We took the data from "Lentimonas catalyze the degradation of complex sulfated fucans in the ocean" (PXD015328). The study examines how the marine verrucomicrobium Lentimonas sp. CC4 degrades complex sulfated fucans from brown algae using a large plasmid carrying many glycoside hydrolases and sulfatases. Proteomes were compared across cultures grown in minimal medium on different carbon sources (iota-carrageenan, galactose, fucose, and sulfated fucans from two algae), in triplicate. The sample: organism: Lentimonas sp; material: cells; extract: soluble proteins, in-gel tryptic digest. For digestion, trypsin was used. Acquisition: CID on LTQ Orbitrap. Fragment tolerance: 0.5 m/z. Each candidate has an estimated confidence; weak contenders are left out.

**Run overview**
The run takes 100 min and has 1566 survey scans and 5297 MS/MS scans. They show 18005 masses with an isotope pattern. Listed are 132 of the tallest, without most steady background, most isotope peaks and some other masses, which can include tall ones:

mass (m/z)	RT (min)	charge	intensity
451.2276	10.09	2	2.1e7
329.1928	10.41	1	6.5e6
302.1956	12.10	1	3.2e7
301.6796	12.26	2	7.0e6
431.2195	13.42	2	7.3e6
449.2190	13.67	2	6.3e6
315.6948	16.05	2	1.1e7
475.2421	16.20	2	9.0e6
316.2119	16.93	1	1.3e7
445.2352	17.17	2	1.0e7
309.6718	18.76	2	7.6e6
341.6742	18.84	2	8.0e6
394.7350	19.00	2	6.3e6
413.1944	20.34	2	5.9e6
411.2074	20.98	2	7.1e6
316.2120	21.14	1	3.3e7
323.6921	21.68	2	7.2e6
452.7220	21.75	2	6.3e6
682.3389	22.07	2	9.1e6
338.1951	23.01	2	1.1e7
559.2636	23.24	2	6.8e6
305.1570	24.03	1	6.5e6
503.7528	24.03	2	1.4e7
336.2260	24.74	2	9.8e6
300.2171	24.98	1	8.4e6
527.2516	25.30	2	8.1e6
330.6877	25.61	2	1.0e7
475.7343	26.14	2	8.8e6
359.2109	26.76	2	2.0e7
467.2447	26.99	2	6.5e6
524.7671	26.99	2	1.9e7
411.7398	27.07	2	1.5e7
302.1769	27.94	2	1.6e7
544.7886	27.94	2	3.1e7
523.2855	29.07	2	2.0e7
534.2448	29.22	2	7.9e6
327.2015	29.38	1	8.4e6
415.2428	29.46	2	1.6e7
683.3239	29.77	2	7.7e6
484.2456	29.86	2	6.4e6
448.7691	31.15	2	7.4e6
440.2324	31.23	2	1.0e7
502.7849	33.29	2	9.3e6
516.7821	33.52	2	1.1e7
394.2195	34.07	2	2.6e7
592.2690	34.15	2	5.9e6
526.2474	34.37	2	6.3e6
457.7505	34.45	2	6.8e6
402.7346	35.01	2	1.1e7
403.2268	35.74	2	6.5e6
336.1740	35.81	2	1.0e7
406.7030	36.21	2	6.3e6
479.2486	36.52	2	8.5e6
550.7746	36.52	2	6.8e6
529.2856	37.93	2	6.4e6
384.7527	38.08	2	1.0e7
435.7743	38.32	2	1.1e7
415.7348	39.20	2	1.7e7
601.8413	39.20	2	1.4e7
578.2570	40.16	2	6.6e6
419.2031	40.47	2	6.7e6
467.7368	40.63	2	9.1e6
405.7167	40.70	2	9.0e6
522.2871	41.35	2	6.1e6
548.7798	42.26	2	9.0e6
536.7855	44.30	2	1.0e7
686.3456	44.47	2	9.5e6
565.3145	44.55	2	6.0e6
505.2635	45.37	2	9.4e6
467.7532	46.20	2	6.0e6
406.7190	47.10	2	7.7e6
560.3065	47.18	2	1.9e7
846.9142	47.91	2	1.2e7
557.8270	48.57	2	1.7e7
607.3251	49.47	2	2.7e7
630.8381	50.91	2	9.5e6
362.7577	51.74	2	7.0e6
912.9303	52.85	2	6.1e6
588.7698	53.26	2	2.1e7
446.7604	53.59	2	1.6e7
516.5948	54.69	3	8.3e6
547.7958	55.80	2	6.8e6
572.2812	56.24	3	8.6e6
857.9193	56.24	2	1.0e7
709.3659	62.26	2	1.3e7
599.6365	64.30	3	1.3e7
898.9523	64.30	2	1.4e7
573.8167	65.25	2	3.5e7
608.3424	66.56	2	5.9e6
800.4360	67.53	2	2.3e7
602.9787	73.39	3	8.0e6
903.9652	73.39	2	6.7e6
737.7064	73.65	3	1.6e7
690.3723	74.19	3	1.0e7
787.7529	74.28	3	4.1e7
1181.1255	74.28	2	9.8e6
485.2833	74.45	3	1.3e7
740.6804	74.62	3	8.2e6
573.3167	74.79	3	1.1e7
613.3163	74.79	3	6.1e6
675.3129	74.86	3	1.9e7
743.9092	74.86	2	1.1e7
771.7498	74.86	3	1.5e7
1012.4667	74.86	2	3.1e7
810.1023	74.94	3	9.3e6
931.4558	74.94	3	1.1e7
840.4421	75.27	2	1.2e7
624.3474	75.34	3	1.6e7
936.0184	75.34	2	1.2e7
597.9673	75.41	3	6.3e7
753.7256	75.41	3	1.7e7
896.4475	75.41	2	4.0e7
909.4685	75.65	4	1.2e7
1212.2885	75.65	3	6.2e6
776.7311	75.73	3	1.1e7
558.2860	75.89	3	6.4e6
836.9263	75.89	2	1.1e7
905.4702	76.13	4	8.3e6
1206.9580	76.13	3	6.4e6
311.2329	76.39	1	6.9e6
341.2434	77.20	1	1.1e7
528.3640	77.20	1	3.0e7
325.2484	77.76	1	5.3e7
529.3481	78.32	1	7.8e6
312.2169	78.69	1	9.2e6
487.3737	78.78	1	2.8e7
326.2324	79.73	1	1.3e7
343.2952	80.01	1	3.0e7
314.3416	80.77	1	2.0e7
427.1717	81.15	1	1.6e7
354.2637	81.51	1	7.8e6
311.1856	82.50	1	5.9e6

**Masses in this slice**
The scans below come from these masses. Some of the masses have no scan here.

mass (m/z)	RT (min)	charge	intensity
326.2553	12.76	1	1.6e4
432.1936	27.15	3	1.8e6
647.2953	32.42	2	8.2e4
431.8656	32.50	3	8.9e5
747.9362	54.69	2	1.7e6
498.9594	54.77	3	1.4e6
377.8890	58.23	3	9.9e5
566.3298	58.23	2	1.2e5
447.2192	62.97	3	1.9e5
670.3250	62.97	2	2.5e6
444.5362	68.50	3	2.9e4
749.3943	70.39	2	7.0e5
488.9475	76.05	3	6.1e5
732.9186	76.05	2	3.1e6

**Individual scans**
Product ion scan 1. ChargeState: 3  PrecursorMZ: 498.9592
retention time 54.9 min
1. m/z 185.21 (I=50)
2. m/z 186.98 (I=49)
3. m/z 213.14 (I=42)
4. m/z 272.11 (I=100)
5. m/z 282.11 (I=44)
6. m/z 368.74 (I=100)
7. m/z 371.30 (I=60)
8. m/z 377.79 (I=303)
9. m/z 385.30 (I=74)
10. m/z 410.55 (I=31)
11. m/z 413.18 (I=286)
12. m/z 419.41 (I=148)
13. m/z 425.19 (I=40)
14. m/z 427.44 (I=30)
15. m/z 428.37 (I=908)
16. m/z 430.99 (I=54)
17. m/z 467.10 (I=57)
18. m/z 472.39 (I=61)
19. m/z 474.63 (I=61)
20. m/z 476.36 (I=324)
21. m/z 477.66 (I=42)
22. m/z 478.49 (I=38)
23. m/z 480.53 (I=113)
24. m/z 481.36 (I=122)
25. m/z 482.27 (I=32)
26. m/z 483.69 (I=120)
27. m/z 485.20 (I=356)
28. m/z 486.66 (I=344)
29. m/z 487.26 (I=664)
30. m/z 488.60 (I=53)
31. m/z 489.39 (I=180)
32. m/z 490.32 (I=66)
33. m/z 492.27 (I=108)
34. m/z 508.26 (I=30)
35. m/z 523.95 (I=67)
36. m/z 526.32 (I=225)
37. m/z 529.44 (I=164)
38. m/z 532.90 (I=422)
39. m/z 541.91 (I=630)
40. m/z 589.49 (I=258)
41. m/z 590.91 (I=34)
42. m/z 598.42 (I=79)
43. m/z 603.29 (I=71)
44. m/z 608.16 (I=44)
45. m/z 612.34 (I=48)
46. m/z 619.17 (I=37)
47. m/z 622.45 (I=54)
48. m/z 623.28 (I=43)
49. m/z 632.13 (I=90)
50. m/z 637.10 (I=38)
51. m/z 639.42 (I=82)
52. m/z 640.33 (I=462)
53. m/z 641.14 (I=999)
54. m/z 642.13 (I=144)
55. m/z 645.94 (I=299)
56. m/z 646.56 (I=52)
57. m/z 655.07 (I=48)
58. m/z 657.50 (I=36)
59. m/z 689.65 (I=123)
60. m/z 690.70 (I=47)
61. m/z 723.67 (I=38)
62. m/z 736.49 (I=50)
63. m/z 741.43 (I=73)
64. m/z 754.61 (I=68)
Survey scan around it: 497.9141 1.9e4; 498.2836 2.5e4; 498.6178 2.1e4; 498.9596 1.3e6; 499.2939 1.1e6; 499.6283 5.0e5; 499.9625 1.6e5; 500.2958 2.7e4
Sequence: VSLIINTPQGTVPR
Certainty: firm
Peak assignments:
ion	m/z
y2 +PR	272.11
y7++	377.79
y8++ +T	428.37
y9++ +N	485.20
y10++ +I	541.91
y11++ +I	598.42
b2 +VS	186.98
b4 +LI	413.18
b5 +I	526.32
b6 +N	640.33
b7 +T	741.43
b9++ +PQ	483.69
y7-H2O++	368.74
y11-H2O++	589.49
y12-H2O++	645.94
b3-H2O	282.11
b5-H2O	508.26
y8-H2O++ or b8++	419.41

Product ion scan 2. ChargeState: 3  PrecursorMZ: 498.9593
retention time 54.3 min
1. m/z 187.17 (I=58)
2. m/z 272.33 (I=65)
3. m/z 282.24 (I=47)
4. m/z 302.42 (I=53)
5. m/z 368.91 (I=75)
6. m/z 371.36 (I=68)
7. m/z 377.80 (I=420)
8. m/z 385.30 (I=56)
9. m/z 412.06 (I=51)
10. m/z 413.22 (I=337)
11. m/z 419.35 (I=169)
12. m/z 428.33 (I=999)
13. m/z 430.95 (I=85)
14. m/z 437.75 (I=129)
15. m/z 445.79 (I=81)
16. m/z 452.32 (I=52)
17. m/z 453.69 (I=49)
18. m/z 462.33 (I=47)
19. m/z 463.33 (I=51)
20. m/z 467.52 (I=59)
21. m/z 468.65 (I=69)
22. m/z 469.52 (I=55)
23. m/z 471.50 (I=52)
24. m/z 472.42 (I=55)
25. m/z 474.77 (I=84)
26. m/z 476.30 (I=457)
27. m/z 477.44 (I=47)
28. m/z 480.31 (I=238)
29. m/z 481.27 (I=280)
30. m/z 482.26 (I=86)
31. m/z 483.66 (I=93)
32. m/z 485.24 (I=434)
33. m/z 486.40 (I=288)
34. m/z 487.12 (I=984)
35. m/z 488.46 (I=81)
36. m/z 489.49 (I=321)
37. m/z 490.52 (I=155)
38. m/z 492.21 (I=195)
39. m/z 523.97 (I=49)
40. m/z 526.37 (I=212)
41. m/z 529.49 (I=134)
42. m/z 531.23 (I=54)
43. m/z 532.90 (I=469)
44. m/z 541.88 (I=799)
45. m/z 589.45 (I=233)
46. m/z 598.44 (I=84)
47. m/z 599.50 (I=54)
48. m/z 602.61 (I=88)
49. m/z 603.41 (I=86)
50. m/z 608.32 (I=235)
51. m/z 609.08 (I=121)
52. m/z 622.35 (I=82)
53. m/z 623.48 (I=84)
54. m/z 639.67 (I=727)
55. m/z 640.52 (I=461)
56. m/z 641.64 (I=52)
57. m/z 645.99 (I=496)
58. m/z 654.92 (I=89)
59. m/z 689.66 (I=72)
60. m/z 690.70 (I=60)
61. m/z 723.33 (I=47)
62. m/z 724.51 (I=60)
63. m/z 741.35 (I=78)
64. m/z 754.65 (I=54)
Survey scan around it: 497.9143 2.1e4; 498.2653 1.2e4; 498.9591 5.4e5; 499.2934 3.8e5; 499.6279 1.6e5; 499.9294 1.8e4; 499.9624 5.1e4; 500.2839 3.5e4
Same precursor as scan 1. Shared peaks include scan 1's b2, b4, b5, y7++, y8++, y9++, y10++ and y11++.
Sequence: VSLIINTPQGTVPR
Certainty: firm
Peak assignments:
ion	m/z
y4	472.42
y5 +G	529.49
y7 +PQ	754.65
y7++	377.80
y8++ +T	428.33
y9++ +N	485.24
y10++ +I	541.88
y11++ +I	598.44
y12++ +L	654.92
b2 +VS	187.17
b4 +LI	413.22
b5 +I	526.37
b3-H2O	282.24
b6-H2O	622.35
b6-NH3	623.48

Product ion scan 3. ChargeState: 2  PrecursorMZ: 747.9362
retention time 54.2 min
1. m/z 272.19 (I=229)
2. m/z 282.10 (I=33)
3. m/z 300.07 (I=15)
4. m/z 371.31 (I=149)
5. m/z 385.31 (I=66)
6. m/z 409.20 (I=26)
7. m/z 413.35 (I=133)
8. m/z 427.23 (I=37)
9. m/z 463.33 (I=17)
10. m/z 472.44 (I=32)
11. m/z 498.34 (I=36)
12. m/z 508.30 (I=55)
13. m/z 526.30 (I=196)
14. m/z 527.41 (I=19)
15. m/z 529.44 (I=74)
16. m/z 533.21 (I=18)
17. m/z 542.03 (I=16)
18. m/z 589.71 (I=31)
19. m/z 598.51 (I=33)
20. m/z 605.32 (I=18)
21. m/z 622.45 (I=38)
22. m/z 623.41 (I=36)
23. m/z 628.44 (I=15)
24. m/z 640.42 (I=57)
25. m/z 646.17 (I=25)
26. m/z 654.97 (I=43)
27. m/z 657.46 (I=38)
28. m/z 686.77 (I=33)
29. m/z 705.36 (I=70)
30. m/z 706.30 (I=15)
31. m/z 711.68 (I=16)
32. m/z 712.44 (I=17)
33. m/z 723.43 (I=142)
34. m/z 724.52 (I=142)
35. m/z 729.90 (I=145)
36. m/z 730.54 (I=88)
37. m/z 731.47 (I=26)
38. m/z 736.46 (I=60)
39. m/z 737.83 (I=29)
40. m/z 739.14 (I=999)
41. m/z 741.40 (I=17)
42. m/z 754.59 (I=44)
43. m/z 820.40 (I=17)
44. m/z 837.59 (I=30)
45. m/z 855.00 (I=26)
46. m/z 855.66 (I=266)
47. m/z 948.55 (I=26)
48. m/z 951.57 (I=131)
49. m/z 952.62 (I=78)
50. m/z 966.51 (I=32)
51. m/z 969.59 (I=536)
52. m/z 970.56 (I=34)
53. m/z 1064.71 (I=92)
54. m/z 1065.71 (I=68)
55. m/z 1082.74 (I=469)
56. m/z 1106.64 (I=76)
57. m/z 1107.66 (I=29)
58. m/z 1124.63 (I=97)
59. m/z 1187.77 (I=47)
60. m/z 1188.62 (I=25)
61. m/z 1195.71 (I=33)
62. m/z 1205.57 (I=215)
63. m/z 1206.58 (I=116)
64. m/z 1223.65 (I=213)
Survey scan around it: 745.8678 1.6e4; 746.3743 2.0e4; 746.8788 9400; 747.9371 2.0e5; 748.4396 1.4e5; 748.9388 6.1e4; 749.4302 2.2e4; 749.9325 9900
Same neutral mass as scan 2, at another charge and at about the same time. Shared peaks include that scan's b4, b5, y4, y5, y7, y11++ and y12++.
Sequence: VSLIINTPQGTVPR
Certainty: firm
Peak assignments:
ion	m/z
y3 +VPR	371.31
y4 +T	472.44
y5 +G	529.44
y6 +Q	657.46
y7 +P	754.59
y8 +T	855.66
y9 +N	969.59
y10 +I	1082.74
y11++ +I	598.51
y12++ +L	654.97
b4	413.35
b5 +I	526.30
b9	966.51
b11 +GT	1124.63
b12 +V	1223.65
y7-H2O	736.46
y8-H2O	837.59
y9-H2O	951.57
y10-H2O	1064.71
b3-H2O	282.10
b5-H2O	508.30
b6-H2O	622.45
b7-H2O	723.43
b7-NH3	724.52
b9-H2O	948.55
b11-H2O	1106.64
b12-H2O	1205.57
a4	385.31
a5	498.34
y2 or a3	272.19
prec-H2O++	739.14
b5 iso1	527.41
y9 iso1	970.56
b12-H2O iso1	1206.58

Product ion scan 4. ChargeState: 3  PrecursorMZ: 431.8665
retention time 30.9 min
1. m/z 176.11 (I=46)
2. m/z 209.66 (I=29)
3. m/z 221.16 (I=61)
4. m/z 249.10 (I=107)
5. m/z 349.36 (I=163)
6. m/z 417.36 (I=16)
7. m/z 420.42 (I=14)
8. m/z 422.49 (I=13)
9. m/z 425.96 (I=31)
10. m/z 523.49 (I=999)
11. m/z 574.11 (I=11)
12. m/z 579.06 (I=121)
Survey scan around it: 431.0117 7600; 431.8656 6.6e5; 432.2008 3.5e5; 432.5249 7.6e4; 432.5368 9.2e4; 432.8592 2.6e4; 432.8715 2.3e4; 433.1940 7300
Sequence: FTPDENGDSRR
Certainty: good
Peak assignments:
ion	m/z
y3++ +SRR	209.66
y9++	523.49
y9+++	349.36
b2 +FT	249.10
a2	221.16
prec-H2O+++	425.96

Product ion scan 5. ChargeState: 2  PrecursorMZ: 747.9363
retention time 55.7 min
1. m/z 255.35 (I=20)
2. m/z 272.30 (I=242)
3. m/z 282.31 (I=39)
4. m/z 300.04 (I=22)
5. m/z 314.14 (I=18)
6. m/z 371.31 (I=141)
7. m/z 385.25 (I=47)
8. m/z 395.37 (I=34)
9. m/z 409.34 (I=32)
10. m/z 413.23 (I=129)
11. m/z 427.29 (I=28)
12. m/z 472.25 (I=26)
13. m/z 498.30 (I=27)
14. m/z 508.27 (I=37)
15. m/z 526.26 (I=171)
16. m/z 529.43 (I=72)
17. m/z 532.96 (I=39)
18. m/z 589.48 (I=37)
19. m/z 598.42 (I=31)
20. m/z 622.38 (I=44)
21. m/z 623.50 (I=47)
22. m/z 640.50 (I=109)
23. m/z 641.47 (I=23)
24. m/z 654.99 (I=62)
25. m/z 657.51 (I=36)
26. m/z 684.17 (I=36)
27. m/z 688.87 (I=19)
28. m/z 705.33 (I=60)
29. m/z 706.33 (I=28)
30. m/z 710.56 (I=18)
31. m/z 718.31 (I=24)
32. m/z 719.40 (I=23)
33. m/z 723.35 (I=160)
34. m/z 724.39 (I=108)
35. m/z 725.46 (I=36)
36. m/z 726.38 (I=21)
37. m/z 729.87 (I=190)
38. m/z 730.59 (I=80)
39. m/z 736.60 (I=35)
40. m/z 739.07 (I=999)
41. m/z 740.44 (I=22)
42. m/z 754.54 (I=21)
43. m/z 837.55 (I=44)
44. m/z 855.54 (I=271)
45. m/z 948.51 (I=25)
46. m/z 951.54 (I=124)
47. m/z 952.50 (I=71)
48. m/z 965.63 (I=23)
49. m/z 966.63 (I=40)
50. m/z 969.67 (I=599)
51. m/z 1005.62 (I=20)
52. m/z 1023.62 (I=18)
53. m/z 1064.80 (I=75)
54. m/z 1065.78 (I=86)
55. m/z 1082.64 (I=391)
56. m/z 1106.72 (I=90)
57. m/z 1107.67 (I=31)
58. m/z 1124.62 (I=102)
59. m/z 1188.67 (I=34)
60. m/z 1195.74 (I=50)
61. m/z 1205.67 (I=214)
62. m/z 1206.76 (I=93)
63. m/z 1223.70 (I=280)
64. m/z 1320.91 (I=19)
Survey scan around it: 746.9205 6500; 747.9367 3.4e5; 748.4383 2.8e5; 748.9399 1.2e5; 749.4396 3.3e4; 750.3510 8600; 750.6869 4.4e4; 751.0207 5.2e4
Same precursor as scan 3, but 2 min later. Recurring here: scan 3's y5, y6, y7, y8, y9, y10, y11++ and y12++.
Sequence: VSLIINTPQGTVPR
Certainty: firm
Peak assignments:
ion	m/z
y3 +VPR	371.31
y4 +T	472.25
y5 +G	529.43
y6 +Q	657.51
y7 +P	754.54
y8 +T	855.54
y9 +N	969.67
y10 +I	1082.64
y11++ +I	598.42
y12++ +L	654.99
b4	413.23
b5 +I	526.26
b6 +N	640.50
b9 +TPQ	966.63
b10 +G	1023.62
b11 +T	1124.62
b12 +V	1223.70
b13 +P	1320.91
y7-H2O	736.60
y8-H2O	837.55
y9-H2O	951.54
b3-H2O	282.31
b4-H2O	395.37
b5-H2O	508.27
b6-H2O	622.38
b6-NH3	623.50
b7-H2O	723.35
b9-H2O	948.51
b10-H2O	1005.62
b11-H2O	1106.72
b12-H2O	1205.67
a4	385.25
a5	498.30
y2 or a3	272.30
prec-H2O++	739.07
b6 iso1	641.47

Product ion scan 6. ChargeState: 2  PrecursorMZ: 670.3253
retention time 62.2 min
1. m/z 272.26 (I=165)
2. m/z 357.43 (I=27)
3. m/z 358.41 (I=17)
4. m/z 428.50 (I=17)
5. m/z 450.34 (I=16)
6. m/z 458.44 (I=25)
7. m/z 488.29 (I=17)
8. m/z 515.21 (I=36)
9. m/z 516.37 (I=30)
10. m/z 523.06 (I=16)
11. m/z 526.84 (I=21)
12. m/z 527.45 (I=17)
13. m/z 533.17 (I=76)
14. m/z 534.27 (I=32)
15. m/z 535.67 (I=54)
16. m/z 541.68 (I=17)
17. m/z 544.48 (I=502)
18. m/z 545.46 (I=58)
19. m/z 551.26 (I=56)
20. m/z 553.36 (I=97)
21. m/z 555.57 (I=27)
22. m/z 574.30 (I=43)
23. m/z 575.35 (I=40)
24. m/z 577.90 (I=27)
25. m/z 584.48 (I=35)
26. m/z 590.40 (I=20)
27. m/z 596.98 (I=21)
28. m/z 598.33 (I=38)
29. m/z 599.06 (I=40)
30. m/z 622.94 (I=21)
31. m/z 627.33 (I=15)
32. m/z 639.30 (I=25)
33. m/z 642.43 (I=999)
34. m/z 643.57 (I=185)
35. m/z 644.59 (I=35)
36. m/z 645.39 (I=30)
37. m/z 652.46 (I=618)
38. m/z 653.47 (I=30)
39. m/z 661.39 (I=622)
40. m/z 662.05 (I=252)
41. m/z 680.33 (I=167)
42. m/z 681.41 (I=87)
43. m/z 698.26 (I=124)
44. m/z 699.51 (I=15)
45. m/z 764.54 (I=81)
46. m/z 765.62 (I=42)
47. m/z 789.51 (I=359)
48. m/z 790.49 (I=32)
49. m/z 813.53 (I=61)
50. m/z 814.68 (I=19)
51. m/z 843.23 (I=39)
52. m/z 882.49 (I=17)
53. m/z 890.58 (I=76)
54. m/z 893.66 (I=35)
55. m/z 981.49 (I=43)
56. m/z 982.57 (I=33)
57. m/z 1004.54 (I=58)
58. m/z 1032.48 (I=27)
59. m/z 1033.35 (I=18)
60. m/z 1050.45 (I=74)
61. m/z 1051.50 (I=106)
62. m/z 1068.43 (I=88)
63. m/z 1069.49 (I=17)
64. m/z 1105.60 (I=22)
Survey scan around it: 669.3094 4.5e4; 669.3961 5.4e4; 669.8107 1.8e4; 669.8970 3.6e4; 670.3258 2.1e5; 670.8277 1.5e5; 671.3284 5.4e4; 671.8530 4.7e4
Sequence: FSTNTFPSWPR
Certainty: firm
Peak assignments:
ion	m/z
y2 +PR	272.26
y3 +W	458.44
y5 +PS	642.43
y6 +F	789.51
y7 +T	890.58
y8 +N	1004.54
y9 +T	1105.60
y9++	553.36
y10++ +S	596.98
b5	551.26
b6 +F	698.26
b8 +PS	882.49
b9 +W	1068.43
y9-H2O++	544.48
b5-H2O	533.17
b6-H2O	680.33
b9-H2O	1050.45
b9-NH3	1051.50
prec-H2O++	661.39
y5 iso1	643.57
y6 iso1	790.49
b9 iso1	1069.49

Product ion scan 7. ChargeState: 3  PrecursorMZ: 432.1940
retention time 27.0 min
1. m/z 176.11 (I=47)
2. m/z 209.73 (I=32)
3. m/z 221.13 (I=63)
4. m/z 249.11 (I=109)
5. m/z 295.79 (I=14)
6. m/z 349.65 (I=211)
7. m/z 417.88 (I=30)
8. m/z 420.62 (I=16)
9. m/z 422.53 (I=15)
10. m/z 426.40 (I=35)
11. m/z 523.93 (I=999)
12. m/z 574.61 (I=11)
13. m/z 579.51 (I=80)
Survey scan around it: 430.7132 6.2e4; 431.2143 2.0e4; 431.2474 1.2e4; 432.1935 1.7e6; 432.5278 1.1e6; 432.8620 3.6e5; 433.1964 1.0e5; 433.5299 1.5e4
Relative to scan 4, the neutral mass is about 0.98 Da heavier. Recurring here: that scan's b2, y3++, y9++ and y9+++.
Sequence: FTPDEN(deam)GDSRR
Certainty: fair
Peak assignments:
ion	m/z
y3++ +SRR	209.73
y7++	417.88
y9++ +PD	523.93
y9+++	349.65
b2 +FT	249.11
a2	221.13
prec-H2O+++	426.40

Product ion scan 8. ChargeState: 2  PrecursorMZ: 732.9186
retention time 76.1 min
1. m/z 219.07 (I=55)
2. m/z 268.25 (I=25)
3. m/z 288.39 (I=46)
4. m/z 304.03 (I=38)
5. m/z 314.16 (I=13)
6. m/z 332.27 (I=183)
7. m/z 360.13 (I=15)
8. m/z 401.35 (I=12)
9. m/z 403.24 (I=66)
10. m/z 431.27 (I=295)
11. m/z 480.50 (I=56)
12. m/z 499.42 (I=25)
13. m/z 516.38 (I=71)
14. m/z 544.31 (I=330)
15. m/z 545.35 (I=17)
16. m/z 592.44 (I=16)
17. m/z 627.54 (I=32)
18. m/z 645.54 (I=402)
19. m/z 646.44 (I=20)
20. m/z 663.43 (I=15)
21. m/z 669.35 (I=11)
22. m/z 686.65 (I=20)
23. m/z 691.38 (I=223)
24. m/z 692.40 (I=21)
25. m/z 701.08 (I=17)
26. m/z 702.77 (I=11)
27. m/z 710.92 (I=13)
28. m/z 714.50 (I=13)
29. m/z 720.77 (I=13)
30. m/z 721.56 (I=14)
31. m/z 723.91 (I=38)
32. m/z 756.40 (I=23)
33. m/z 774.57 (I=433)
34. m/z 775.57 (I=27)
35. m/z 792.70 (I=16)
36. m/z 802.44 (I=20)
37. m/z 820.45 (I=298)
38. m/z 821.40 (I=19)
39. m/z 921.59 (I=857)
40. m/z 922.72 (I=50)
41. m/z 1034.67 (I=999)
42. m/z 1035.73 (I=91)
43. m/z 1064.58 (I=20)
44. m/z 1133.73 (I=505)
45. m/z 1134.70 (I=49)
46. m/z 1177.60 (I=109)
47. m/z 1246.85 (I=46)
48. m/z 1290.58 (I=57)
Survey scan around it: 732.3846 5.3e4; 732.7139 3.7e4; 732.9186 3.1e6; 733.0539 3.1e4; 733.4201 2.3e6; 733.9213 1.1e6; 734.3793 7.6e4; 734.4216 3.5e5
Sequence: M(ox)ALVLFEPFIIR
Certainty: firm
Peak assignments:
ion	m/z
y2 +IR	288.39
y3 +I	401.35
y5 +PF	645.54
y6 +E	774.57
y7 +F	921.59
y8 +L	1034.67
y9 +V	1133.73
y10 +L	1246.85
b2 +M(ox)A	219.07
b3 +L	332.27
b4 +V	431.27
b5 +L	544.31
b6 +F	691.38
b7 +E	820.45
b9 +PF	1064.58
b10 +I	1177.60
b11 +I	1290.58
y5-H2O	627.54
y6-H2O	756.40
b7-H2O	802.44
a3	304.03
a4	403.24
a5	516.38
prec-H2O++	723.91
b5 iso1	545.35
y5 iso1	646.44
b6 iso1	692.40
y6 iso1	775.57
b7 iso1	821.40
y7 iso1	922.72
y8 iso1	1035.73
y9 iso1	1134.70

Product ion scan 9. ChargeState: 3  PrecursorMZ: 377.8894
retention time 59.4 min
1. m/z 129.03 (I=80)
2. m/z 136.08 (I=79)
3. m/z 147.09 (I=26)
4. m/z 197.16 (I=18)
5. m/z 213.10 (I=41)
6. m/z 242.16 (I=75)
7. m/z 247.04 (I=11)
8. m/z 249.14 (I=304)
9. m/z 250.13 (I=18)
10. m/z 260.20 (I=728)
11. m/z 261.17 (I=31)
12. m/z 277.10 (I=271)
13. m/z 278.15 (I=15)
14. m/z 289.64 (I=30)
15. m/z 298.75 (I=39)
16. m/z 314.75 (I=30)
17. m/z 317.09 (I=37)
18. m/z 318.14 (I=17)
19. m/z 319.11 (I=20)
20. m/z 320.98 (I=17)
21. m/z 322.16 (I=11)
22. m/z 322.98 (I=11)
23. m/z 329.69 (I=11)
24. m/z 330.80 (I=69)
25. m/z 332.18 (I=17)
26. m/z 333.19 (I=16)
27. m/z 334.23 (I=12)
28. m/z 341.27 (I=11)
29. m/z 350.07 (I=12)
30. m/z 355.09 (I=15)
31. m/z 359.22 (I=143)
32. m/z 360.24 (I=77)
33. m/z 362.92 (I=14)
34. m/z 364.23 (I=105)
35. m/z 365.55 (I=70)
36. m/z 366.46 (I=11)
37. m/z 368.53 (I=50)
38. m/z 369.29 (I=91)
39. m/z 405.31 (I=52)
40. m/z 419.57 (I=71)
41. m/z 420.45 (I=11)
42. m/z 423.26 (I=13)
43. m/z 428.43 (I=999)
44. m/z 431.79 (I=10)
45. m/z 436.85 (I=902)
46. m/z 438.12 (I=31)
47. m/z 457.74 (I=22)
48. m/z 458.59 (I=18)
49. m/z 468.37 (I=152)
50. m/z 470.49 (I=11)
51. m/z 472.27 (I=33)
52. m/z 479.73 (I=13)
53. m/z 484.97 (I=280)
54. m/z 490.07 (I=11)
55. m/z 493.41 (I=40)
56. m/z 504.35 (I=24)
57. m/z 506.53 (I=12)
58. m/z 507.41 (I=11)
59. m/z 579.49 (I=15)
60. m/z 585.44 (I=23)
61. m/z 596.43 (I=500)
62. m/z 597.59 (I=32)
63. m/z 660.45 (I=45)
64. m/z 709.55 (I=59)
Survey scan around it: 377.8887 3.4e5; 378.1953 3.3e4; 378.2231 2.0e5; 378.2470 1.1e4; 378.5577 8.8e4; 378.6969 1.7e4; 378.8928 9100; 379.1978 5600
Sequence: YLQVRPDLK
Certainty: firm
Peak assignments:
ion	m/z
y1 +K	147.09
y2 +L	260.20
y4 +PD	472.27
y5++ +R	314.75
y6++ +V	364.23
y7++ +Q	428.43
y8++ +L	484.97
b2 +YL	277.10
b3 +Q	405.31
b4 +V	504.35
b5 +R	660.45
b5++	330.80
b7++ +PD	436.85
b8++ +L	493.41
y1-H2O	129.03
y2-H2O	242.16
a2	249.14

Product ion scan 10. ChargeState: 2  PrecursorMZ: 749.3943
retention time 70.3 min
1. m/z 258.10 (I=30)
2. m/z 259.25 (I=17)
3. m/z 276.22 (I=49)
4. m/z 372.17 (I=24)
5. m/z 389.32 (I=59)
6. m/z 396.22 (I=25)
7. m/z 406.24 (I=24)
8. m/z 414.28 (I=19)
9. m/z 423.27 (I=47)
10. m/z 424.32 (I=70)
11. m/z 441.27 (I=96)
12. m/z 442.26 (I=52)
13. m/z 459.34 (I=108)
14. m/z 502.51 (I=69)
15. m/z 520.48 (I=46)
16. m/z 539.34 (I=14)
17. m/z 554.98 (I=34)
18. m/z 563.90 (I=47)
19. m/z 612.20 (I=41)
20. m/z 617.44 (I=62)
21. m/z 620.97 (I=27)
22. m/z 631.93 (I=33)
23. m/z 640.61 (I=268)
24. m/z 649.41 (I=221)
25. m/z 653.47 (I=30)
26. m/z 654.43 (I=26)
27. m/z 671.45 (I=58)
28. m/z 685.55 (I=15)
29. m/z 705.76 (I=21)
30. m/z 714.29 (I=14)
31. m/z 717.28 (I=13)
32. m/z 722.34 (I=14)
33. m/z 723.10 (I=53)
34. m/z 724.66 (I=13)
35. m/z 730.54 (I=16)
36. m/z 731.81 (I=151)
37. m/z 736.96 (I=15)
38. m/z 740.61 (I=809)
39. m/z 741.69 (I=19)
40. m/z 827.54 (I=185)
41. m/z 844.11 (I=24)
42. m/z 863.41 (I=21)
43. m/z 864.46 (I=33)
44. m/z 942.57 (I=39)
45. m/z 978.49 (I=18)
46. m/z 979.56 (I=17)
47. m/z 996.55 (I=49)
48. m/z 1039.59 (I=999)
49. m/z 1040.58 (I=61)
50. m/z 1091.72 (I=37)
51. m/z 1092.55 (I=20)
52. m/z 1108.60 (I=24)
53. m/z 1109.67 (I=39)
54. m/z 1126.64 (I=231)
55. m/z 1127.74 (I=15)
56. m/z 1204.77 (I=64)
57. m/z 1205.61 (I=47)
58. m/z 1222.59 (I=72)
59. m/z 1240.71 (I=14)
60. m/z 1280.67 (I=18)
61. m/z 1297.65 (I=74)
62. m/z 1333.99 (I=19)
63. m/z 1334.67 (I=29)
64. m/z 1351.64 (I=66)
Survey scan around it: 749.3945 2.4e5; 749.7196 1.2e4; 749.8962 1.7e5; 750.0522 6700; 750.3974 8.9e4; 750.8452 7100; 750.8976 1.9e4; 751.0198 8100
Sequence: SLGNSPDPLDLIEK
Certainty: firm
Peak assignments:
ion	m/z
y2 +EK	276.22
y3 +I	389.32
y4 +L	502.51
y5 +D	617.44
y6 +L	730.54
y7 +P	827.54
y8 +D	942.57
y9 +P	1039.59
y9++	520.48
y10 +S	1126.64
y10++	563.90
y11++ +N	620.97
y12 +G	1297.65
y12++	649.41
b4	372.17
b5 +S	459.34
b7 +PD	671.45
b10 +PLD	996.55
b13 +LIE	1351.64
y10-H2O	1108.60
y12-H2O++	640.61
b5-H2O	441.27
b6-NH3	539.34
b7-H2O	653.47
b9-H2O	863.41
b9-NH3	864.46
b10-H2O	978.49
b11-H2O	1091.72
b12-H2O	1204.77
b13-NH3	1334.67
prec-H2O++	740.61
y9 iso1	1040.58
y10 iso1	1127.74

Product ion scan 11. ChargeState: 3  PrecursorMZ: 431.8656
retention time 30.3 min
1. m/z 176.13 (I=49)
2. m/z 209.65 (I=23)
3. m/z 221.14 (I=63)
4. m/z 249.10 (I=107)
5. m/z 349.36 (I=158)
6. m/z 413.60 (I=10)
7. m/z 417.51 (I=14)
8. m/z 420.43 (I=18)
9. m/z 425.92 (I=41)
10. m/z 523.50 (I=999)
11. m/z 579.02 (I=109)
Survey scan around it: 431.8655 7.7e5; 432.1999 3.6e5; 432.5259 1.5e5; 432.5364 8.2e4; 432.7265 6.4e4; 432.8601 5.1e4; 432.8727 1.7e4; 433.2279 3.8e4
Same precursor as scan 4. Shared peaks include that scan's b2, y3++, y9++ and y9+++.
Sequence: FTPDENGDSRR
Certainty: good
Peak assignments:
ion	m/z
y3++ +SRR	209.65
y9++	523.50
y9+++	349.36
b2 +FT	249.10
a2	221.14
prec-H2O+++	425.92

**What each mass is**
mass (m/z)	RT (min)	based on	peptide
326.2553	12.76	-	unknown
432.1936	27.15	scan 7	FTPDEN(deam)GDSRR (uncertain)
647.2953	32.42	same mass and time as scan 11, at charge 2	FTPDENGDSRR
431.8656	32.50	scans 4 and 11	FTPDENGDSRR
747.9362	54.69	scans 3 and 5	VSLIINTPQGTVPR
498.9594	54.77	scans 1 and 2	VSLIINTPQGTVPR
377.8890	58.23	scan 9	YLQVRPDLK
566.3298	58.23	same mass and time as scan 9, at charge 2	YLQVRPDLK
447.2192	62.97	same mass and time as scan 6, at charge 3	FSTNTFPSWPR
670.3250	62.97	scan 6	FSTNTFPSWPR
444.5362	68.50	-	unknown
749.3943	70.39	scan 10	SLGNSPDPLDLIEK
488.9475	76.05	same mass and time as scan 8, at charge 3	M(ox)ALVLFEPFIIR
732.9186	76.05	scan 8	M(ox)ALVLFEPFIIR